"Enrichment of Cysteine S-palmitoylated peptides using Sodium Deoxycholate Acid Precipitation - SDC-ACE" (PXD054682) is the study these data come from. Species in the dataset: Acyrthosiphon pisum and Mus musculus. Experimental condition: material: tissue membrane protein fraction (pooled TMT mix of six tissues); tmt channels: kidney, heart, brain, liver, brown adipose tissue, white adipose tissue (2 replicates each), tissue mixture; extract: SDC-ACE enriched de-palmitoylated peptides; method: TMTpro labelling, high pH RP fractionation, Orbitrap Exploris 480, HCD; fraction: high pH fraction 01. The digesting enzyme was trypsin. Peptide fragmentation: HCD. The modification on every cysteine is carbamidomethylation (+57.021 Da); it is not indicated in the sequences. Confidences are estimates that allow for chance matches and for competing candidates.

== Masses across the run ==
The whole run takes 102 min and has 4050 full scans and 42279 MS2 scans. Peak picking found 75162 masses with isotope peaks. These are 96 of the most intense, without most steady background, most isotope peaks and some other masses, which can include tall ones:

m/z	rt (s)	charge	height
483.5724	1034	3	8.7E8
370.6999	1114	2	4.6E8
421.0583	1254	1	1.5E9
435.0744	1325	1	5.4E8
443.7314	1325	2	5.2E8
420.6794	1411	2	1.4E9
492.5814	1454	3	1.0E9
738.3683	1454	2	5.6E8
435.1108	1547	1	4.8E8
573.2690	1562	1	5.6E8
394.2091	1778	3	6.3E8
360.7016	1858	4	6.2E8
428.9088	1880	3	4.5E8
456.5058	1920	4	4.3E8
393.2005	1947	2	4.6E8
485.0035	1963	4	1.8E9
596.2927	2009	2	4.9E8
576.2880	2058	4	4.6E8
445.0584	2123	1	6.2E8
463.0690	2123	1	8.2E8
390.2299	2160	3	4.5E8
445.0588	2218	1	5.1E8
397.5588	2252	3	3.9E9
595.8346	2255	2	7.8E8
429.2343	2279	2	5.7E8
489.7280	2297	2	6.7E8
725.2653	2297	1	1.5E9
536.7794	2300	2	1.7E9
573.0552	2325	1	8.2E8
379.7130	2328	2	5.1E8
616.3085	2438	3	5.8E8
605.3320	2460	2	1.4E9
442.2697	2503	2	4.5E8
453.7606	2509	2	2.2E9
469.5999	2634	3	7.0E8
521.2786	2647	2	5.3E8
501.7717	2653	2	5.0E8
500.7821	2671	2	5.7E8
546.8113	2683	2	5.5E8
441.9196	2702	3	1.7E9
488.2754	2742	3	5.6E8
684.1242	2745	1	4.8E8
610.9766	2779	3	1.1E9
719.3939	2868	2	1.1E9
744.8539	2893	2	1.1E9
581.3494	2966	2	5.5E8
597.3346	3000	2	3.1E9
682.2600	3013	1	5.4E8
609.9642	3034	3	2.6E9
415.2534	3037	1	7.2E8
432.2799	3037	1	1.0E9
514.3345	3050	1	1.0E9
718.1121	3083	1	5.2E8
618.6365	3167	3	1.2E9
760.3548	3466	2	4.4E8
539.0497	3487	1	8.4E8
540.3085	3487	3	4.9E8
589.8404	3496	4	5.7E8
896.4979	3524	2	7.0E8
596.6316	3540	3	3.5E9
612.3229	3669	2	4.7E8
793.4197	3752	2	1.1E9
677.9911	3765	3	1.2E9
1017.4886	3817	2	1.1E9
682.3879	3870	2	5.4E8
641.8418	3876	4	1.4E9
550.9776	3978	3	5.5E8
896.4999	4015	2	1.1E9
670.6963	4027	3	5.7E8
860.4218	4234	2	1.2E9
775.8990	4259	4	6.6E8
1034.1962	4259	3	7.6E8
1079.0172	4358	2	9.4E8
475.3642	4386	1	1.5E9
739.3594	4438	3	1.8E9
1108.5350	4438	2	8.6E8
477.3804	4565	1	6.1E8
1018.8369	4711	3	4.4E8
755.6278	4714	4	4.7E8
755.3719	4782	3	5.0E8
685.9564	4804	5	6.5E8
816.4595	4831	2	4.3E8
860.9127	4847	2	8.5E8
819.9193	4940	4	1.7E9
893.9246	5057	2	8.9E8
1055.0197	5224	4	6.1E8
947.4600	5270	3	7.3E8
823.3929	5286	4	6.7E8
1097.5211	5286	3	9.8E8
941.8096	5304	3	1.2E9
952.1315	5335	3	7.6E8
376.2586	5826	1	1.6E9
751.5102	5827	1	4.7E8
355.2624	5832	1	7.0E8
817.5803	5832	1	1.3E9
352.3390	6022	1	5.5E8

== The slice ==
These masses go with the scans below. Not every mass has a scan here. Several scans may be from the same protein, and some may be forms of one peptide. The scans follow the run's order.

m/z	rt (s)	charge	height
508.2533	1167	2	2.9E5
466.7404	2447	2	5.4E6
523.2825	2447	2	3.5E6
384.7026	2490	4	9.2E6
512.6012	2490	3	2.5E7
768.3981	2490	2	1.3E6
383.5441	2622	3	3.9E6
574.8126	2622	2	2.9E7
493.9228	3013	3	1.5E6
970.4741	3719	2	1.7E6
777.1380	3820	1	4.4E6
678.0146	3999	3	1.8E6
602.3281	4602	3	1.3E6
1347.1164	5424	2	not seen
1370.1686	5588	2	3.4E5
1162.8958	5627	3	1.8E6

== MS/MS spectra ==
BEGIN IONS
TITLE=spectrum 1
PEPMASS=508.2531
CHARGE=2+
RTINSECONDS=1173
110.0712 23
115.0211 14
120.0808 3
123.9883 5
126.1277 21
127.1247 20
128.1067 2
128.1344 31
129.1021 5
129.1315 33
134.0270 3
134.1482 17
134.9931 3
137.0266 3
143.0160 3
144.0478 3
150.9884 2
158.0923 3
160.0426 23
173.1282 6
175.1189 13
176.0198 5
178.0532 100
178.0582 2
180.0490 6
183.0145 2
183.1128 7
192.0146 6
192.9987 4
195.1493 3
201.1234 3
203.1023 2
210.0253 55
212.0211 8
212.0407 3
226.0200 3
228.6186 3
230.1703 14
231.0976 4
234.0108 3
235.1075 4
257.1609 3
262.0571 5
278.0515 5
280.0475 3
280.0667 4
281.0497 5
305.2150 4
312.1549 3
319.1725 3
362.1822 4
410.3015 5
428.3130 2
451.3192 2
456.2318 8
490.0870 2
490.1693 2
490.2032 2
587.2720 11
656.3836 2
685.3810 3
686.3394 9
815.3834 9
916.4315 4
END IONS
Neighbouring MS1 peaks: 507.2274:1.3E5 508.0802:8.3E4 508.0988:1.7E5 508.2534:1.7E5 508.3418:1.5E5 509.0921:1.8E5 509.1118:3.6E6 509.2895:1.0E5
Annotated peaks: H immonium at 110.0712; y1-17 at 158.0923; a2 at 173.1282; y1 at 175.1189; b2-18 at 183.1128; b2 at 201.1234; y4^2+ at 228.6186; b3-18 at 312.1549; y3 at 319.1725; y4 at 456.2318; y5 at 587.2720; y6 at 686.3394; y7 at 815.3834; y8 at 916.4315
Ranked matches:
* VTEVMHSGR | 99%

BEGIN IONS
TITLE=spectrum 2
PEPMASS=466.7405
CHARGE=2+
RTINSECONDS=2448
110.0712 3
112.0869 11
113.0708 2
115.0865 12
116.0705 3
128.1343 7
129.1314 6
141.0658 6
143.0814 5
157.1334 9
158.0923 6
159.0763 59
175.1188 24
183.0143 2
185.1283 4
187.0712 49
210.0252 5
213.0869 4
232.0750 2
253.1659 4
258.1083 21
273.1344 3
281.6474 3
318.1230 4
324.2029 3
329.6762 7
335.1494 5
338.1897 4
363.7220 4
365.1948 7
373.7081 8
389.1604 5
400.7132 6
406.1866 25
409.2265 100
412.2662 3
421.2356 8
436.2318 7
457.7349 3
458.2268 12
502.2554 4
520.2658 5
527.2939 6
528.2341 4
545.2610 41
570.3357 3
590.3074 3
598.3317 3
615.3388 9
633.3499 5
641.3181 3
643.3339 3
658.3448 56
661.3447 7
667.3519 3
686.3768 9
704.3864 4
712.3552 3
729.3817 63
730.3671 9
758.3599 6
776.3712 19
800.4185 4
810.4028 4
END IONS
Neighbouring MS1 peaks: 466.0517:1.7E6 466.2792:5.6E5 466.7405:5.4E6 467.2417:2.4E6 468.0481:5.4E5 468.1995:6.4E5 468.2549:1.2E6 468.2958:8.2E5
Annotated peaks: R-17 immonium at 112.0869; internal AA-28 at 115.0865; internal AA at 143.0814; internal AL-28 at 157.1334; y1-17 at 158.0923; a2 at 159.0763; y1 at 175.1188; internal AL at 185.1283; b2 at 187.0712; internal AC at 232.0750; b3 at 258.1083; y4-17^2+ at 273.1344; y4^2+ at 281.6474; y2-17 at 318.1230; y5-17^2+ at 329.6762; y2 at 335.1494; y5^2+ at 338.1897; y6-17^2+ at 365.1948; y6^2+ at 373.7081; y3-17 at 389.1604; y7-17^2+ at 400.7132; y3 at 406.1866; y7^2+ at 409.2265; internal AALR at 412.2662; precursor-18^2+ at 457.7349; precursor-17^2+ at 458.2268; b5 at 527.2939; y4-17 at 545.2610; a6 at 570.3357; b6 at 598.3317; y5-17 at 658.3448; y6-17 at 729.3817; a7 at 730.3671; b7 at 758.3599; y7-17 at 800.4185
Ranked matches:
* DAALRACR | 99%

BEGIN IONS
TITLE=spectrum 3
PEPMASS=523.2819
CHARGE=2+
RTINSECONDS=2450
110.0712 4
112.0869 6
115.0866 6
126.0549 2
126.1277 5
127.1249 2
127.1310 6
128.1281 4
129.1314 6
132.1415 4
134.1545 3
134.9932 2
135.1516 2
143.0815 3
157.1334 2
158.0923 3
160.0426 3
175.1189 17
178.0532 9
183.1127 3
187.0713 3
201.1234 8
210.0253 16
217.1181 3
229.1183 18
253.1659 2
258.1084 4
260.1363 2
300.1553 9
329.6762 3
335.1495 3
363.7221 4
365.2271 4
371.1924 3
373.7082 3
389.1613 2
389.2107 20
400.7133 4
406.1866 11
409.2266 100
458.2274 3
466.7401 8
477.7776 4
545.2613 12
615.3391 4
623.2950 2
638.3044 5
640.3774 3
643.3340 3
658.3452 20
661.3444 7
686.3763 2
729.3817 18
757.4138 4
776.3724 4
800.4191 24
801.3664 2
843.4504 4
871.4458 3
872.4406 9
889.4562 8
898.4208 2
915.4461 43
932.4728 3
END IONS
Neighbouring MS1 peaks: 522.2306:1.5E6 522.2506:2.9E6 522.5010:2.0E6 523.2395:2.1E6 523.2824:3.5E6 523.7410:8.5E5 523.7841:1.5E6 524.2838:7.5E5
Compared with scan 2, the neutral mass is about 113.08 Da heavier. The two peak together, so the shorter may have broken off the longer in the ion source. Recurring here: that scan's y1, y2, y3, y6^2+ and y7^2+. Shifted by that mass: that scan's b2 to 300.1553 (b3 here), b3 to 371.1924 (b4 here), b5 to 640.3774 (b6 here), b7 to 871.4458 (b8 here).
Annotated peaks: R-17 immonium at 112.0869; internal AA-28 at 115.0866; internal AA at 143.0815; y1-17 at 158.0923; y1 at 175.1189; internal DA at 187.0713; a2 at 201.1234; b2 at 229.1183; internal DAA at 258.1084; b3 at 300.1553; y5-17^2+ at 329.6762; y2 at 335.1495; b4 at 371.1924; y6^2+ at 373.7082; y3-17 at 389.1613; y7-17^2+ at 400.7133; y3 at 406.1866; y7^2+ at 409.2266; y8-17^2+ at 458.2274; y8^2+ at 466.7401; y4-17 at 545.2613; b6 at 640.3774; y5-17 at 658.3452; y6-17 at 729.3817; y7-17 at 800.4191; a8 at 843.4504; b8 at 871.4458; y8-17 at 915.4461; y8 at 932.4728
Ranked matches:
* IDAALRACR | 99%

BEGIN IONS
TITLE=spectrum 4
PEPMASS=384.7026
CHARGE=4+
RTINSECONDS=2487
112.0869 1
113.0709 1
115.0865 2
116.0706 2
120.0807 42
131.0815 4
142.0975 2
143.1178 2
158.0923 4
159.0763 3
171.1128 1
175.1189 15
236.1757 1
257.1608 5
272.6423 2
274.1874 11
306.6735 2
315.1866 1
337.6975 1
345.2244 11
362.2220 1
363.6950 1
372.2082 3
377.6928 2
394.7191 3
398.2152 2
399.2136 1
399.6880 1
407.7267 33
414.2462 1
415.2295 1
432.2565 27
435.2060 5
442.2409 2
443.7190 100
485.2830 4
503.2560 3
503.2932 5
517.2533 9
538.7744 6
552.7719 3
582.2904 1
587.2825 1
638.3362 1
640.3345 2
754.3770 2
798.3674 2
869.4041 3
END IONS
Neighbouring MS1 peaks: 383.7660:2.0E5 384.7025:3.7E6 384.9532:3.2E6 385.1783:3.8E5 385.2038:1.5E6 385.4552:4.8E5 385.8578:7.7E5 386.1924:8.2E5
Annotated peaks: R-17 immonium at 112.0869; F immonium at 120.0807; internal AS-28 at 131.0815; internal AV-28 at 143.1178; y1-17 at 158.0923; internal AS at 159.0763; internal AV at 171.1128; y1 at 175.1189; y2-17 at 257.1608; b4^2+ at 272.6423; y2 at 274.1874; y3 at 345.2244; b6-17^2+ at 377.6928; y4-18 at 414.2462; y4-17 at 415.2295; y4 at 432.2565; b7-17^2+ at 435.2060; b7^2+ at 443.7190; y5-18 at 485.2830; y5 at 503.2932; b8^2+ at 517.2533; b9^2+ at 552.7719; b10-18^2+ at 587.2825; b5-17 at 640.3345; b6-17 at 754.3770; b7-17 at 869.4041
Ranked matches:
* ACRRLNDFASAVR | 99%

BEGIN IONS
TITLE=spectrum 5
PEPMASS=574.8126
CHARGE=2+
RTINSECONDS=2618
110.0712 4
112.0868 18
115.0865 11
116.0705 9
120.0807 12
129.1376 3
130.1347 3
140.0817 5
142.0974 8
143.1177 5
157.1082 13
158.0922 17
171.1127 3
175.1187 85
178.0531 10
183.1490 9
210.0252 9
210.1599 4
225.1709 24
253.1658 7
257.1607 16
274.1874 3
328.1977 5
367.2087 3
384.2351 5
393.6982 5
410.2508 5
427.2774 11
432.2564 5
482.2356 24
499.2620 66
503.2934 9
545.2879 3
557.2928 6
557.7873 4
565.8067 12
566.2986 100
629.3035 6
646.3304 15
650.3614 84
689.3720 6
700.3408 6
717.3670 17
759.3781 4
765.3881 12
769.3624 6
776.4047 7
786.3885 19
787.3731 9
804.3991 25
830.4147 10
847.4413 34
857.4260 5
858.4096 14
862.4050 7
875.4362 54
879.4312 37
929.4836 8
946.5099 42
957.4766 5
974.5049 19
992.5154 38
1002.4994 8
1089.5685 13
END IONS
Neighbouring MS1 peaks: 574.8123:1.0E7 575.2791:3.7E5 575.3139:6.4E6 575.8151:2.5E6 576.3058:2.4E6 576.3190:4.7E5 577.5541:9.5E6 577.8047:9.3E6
Relative to scan 4, the neutral mass is about 387.17 Da lighter. Shared peaks include that scan's y1, y2, y4 and y5.
Annotated peaks: R-17 immonium at 112.0868; F immonium at 120.0807; internal AV-28 at 143.1177; y1-18 at 157.1082; y1-17 at 158.0922; internal AV at 171.1127; y1 at 175.1187; b2-17 at 253.1658; y2-17 at 257.1607; y2 at 274.1874; y3-17 at 328.1977; b3-17 at 367.2087; b3 at 384.2351; b7-18^2+ at 393.6982; y4 at 432.2564; b4-17 at 482.2356; b4 at 499.2620; y5 at 503.2934; precursor-18^2+ at 565.8067; precursor-17^2+ at 566.2986; b5-17 at 629.3035; b5 at 646.3304; y6 at 650.3614; a6 at 689.3720; b6-17 at 700.3408; b6 at 717.3670; y7 at 765.3881; a7 at 776.4047; b7-18 at 786.3885; b7-17 at 787.3731; b7 at 804.3991; a8 at 847.4413; b8-18 at 857.4260; b8-17 at 858.4096; y8-17 at 862.4050; b8 at 875.4362; y8 at 879.4312; a9 at 946.5099; b9-17 at 957.4766; b9 at 974.5049; y9 at 992.5154
Ranked matches:
* RLNDFASAVR | 99%

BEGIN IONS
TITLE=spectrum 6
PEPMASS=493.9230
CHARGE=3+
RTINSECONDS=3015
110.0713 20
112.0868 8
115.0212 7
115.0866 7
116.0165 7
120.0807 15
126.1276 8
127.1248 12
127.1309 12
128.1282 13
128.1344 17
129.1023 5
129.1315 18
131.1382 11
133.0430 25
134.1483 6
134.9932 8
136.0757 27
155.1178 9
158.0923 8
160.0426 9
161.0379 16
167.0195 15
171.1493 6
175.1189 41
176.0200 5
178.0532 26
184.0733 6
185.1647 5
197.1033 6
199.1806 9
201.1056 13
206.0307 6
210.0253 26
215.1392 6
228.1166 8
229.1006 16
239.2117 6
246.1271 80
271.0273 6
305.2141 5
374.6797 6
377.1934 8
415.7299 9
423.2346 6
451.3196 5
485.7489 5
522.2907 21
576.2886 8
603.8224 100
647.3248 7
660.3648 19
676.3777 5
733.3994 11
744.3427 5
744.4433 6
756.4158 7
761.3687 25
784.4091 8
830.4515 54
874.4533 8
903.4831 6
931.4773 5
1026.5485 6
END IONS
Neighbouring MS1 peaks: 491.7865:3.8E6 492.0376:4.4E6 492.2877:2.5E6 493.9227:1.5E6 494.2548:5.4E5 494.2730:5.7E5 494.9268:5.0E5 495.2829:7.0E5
Annotated peaks: R-17 immonium at 112.0868; F immonium at 120.0807; a1 at 133.0430; Y immonium at 136.0757; y1-17 at 158.0923; y1 at 175.1189; a2 at 246.1271; internal YGR at 377.1934; y8^2+ at 415.7299; y3 at 423.2346; y10^2+ at 522.2907; y11^2+ at 603.8224; y12^2+ at 660.3648; y6 at 676.3777; y7 at 733.3994; y8 at 830.4515; y10-17 at 1026.5485
Ranked matches:
* CIYGRPGGPVFTR | 99%

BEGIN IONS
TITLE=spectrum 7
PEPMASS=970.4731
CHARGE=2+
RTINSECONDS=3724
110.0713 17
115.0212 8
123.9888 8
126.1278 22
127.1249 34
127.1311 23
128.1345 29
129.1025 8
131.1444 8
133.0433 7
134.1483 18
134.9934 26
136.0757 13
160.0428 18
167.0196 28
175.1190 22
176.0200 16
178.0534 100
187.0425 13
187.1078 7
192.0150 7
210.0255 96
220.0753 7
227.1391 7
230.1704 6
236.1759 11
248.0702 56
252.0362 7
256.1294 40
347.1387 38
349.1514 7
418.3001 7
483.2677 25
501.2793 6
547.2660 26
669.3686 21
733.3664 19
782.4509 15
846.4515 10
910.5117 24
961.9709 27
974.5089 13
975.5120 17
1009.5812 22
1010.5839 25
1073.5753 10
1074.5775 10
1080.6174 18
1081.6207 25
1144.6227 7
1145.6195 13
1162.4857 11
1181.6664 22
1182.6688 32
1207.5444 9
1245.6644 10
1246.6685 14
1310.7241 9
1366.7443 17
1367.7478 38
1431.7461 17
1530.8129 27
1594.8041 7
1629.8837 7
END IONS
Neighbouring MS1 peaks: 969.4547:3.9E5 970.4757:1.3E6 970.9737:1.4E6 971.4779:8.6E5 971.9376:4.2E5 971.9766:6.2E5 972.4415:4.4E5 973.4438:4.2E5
Annotated peaks: C(cam) immonium at 133.0433; Y immonium at 136.0757; y1 at 175.1190; a2 at 220.0753; b2 at 248.0702; b3 at 347.1387; internal YGQ at 349.1514; y5-64 at 483.2677; y5 at 547.2660; y7-64 at 669.3686; y7 at 733.3664; y8-64 at 782.4509; y8 at 846.4515; y9-64 at 910.5117; y9 at 974.5089; y10-64 at 1009.5812; y10-64 isotope at 1010.5839; y10 at 1073.5753; y10 isotope at 1074.5775; y11-64 at 1080.6174; y11 at 1144.6227; y12-64 at 1181.6664; y12-64 isotope at 1182.6688; y12 at 1245.6644; y12 isotope at 1246.6685; y14-64 at 1366.7443
Ranked matches:
* SCVYGQTAVQLSVGPM[Oxidation]AR | 99%

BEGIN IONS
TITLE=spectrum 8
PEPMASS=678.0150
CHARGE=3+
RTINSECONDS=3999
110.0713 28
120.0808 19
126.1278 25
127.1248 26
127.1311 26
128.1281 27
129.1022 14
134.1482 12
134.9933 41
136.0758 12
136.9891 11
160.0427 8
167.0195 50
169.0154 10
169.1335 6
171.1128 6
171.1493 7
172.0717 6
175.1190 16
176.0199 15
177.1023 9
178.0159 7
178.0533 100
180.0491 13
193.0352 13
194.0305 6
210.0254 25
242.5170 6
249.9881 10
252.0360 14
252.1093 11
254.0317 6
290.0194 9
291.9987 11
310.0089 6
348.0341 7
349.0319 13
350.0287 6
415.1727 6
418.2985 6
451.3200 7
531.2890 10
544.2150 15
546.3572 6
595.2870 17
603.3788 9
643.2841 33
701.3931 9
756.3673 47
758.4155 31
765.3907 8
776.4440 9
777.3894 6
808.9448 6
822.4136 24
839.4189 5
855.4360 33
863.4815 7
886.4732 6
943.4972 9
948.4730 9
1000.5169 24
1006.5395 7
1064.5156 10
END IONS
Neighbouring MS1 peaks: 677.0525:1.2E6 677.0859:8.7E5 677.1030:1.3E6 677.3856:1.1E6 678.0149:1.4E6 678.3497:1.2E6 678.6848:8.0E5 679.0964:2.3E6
Annotated peaks: H immonium at 110.0713; Y immonium at 136.0758; internal GGG at 172.0717; y1 at 175.1190; b2 at 252.1093; b3 at 415.1727; y5-64 at 531.2890; b4 at 544.2150; y5 at 595.2870; b5 at 643.2841; y7-64 at 701.3931; b6 at 756.3673; y8-64 at 758.4155; y7 at 765.3907; y8 at 822.4136; b7 at 855.4360; y10-64 at 886.4732; y11-64 at 943.4972; y12-64 at 1000.5169; y12 at 1064.5156
Ranked matches:
* NHYEVLVLGGGAGGITM[Oxidation]ATR | 99%

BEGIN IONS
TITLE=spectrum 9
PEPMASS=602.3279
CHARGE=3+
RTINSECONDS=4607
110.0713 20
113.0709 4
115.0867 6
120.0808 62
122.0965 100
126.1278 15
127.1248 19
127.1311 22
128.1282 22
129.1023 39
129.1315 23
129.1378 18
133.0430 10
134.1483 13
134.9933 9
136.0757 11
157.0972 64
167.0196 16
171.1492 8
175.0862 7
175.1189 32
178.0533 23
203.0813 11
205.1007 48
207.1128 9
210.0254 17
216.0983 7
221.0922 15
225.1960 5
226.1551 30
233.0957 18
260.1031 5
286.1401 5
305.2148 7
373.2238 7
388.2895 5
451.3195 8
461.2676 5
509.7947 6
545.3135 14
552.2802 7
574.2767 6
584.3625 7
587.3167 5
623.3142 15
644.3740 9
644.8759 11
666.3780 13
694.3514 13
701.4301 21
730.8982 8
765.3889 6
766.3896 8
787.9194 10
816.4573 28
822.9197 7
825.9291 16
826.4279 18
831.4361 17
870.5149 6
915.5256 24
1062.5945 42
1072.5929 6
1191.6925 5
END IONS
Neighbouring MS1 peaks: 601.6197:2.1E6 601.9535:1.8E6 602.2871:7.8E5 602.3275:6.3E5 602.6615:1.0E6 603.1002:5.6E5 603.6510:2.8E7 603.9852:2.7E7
Annotated peaks: F immonium at 120.0808; y1 at 175.1189; a2 at 205.1007; b2 at 233.0957; internal LGD at 286.1401; internal PKF at 373.2238; internal PKFVD at 587.3167; y11^2+ at 644.3740; y11^2+ isotope at 644.8759; y6 at 701.4301; y7 at 816.4573; y8 at 915.5256; y9 at 1062.5945
Ranked matches:
* TMLGDPKFVDVSQVIR | 90%

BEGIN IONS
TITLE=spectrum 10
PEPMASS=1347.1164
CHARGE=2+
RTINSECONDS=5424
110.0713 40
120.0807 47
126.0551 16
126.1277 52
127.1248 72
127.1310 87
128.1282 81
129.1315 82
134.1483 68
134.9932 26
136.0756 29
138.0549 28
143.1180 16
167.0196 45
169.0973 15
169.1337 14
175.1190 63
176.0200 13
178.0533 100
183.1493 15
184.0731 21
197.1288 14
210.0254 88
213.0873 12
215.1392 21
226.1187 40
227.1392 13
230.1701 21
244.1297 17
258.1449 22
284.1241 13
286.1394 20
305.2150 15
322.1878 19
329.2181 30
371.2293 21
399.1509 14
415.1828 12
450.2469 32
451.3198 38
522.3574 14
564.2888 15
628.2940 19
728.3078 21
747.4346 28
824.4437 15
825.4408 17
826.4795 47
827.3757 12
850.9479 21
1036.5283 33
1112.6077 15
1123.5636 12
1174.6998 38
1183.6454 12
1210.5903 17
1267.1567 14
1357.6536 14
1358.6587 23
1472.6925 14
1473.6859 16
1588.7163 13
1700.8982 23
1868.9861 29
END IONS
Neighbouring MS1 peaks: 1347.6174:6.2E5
Annotated peaks: F immonium at 120.0807; b2-18 at 169.0973; y1 at 175.1190; b3-18 at 226.1187; b3 at 244.1297; y2 at 322.1878; y3 at 450.2469; y4 at 564.2888; y6 at 824.4437; y8 at 1036.5283; y9 at 1123.5636; y10 at 1210.5903; y11 at 1357.6536; y12 at 1472.6925; y12 isotope at 1473.6859
Ranked matches:
* VSGILFNDEMDDFSSPN[Deamidated]FINQFR | 98%

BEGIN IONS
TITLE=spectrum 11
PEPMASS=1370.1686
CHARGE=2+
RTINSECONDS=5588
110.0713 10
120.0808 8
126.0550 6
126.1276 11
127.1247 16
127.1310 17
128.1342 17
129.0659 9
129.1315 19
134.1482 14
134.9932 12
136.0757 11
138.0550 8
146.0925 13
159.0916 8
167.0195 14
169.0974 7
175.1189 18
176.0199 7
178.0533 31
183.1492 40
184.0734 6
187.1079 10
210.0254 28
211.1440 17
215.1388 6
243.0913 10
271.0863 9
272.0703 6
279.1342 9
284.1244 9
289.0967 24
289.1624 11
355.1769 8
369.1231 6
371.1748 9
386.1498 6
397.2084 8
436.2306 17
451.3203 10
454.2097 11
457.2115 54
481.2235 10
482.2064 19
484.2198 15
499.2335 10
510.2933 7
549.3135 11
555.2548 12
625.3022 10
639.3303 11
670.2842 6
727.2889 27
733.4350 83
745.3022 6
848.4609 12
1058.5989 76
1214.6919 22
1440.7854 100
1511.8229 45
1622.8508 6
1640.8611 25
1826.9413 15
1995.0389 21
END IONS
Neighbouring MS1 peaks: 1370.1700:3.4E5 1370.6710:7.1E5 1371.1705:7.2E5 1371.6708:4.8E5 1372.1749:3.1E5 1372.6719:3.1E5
Annotated peaks: F immonium at 120.0808; W immonium at 159.0916; internal PA at 169.0974; y1 at 175.1189; internal PI-28 at 183.1492; internal PI at 211.1440; b2-18 at 271.0863; b2-17 at 272.0703; internal DPA at 284.1244; b2 at 289.0967; y3 at 289.1624; internal PAW at 355.1769; b3-17 at 369.1231; internal CPI at 371.1748; b3 at 386.1498; internal PIDA at 397.2084; y4 at 436.2306; internal PIMD at 457.2115; b4-18 at 481.2235; b4-17 at 482.2064; internal PAWE at 484.2198; b4 at 499.2335; internal PIDAI at 510.2933; y5 at 549.3135; internal PAWEA at 555.2548; internal PIMDPA at 625.3022; b6-18 at 727.2889; y7 at 733.4350; b6 at 745.3022; y8 at 848.4609; y10 at 1058.5989; y12 at 1214.6919; y14 at 1440.7854; y15 at 1511.8229; y16-18 at 1622.8508; y16 at 1640.8611; y17 at 1826.9413; y19 at 1995.0389
Ranked matches:
* QCPIMDPAWEAPEGVPIDAIIFGGR | 99%

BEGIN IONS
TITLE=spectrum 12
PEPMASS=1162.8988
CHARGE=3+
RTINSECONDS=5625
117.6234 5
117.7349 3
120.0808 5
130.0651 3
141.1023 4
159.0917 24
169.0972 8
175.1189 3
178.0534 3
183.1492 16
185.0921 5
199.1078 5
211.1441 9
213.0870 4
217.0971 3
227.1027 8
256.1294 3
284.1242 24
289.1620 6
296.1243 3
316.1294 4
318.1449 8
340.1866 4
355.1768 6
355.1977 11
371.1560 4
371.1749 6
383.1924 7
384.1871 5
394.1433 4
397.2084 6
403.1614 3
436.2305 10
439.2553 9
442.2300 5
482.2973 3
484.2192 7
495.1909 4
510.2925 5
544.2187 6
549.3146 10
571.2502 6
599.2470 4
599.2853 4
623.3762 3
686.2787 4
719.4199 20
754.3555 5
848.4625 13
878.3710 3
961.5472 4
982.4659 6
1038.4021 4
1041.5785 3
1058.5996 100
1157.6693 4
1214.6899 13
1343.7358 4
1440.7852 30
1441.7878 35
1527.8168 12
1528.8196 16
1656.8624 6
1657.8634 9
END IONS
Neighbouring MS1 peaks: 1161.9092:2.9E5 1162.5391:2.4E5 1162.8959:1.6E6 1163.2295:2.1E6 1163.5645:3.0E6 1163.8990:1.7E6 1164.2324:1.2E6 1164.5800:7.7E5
Annotated peaks: F immonium at 120.0808; W immonium at 159.0917; y1 at 175.1189; internal DPA at 284.1242; y3 at 289.1620; internal PAW at 355.1768; internal CPI at 371.1749; internal PEGV at 383.1924; internal PIDA at 397.2084; y4 at 436.2305; internal PAWE at 484.2192; internal PIDAI at 510.2925; y5 at 549.3146; internal PIDAII at 623.3762; y8 at 848.4625; y9 at 961.5472; y10-17 at 1041.5785; y10 at 1058.5996; y11 at 1157.6693; y12 at 1214.6899; y13 at 1343.7358; y14 at 1440.7852; y14 isotope at 1441.7878
Ranked matches:
* FCVPARQCPIM[Oxidation]DPAWEAPEGVPIDAIIFGGR via the M+1 peak | 60%
* FCVPARQCPIMDPAWEAP[Oxidation]EGVPIDAIIFGGR via the M+1 peak | 10%
* FCVP[Oxidation]ARQCPIMDPAWEAPEGVPIDAIIFGGR via the M+1 peak | 5%
* FCVPARQCP[Oxidation]IMDPAWEAPEGVPIDAIIFGGR via the M+1 peak | 5%
Positional isomers that this scan does not fully resolve.

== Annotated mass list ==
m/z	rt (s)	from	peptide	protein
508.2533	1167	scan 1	VTEVMHSGR	Dock9
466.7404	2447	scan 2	DAALRACR	Cox5a
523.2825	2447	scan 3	IDAALRACR	Cox5a
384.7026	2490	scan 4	ACRRLNDFASAVR	Cox5a
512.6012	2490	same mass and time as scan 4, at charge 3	ACRRLNDFASAVR	Cox5a
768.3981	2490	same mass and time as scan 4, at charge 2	ACRRLNDFASAVR	Cox5a
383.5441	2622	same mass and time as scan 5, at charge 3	RLNDFASAVR	Cox5a
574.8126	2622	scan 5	RLNDFASAVR	Cox5a
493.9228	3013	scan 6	CIYGRPGGPVFTR	Dock9
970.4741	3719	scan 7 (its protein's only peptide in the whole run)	SCVYGQTAVQLSVGPM[Oxidation]AR	Faah (rests on one peptide)
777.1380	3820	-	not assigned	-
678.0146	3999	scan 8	NHYEVLVLGGGAGGITM[Oxidation]ATR	Sqor
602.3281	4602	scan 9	TMLGDPKFVDVSQVIR	Ggt1
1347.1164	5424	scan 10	VSGILFNDEMDDFSSPN[Deamidated]FINQFR	Ggt1
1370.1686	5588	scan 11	QCPIMDPAWEAPEGVPIDAIIFGGR	Pck2
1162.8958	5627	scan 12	FCVPARQCPIM[Oxidation]DPAWEAPEGVPIDAIIFGGR via the M+1 peak (uncertain)	Pck2, if the peptide is right

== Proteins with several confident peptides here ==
- Scans 1 and 6: 2 peptides of Dedicator of cytokinesis protein 9 (Dock9, Q8BIK4). These scans cover residues 692-704 and 1754-1762 of its 2055 residues.
- Scans 2, 3, 4 and 5: 4 peptides of Cytochrome c oxidase subunit 5A, mitochondrial (Cox5a, P12787). These scans cover residues 85-103 of its 146 residues.
- Scans 9 and 10: 2 peptides of Glutathione hydrolase 1 proenzyme (Ggt1, Q60928). These scans cover residues 327-342 and 411-433 of its 568 residues.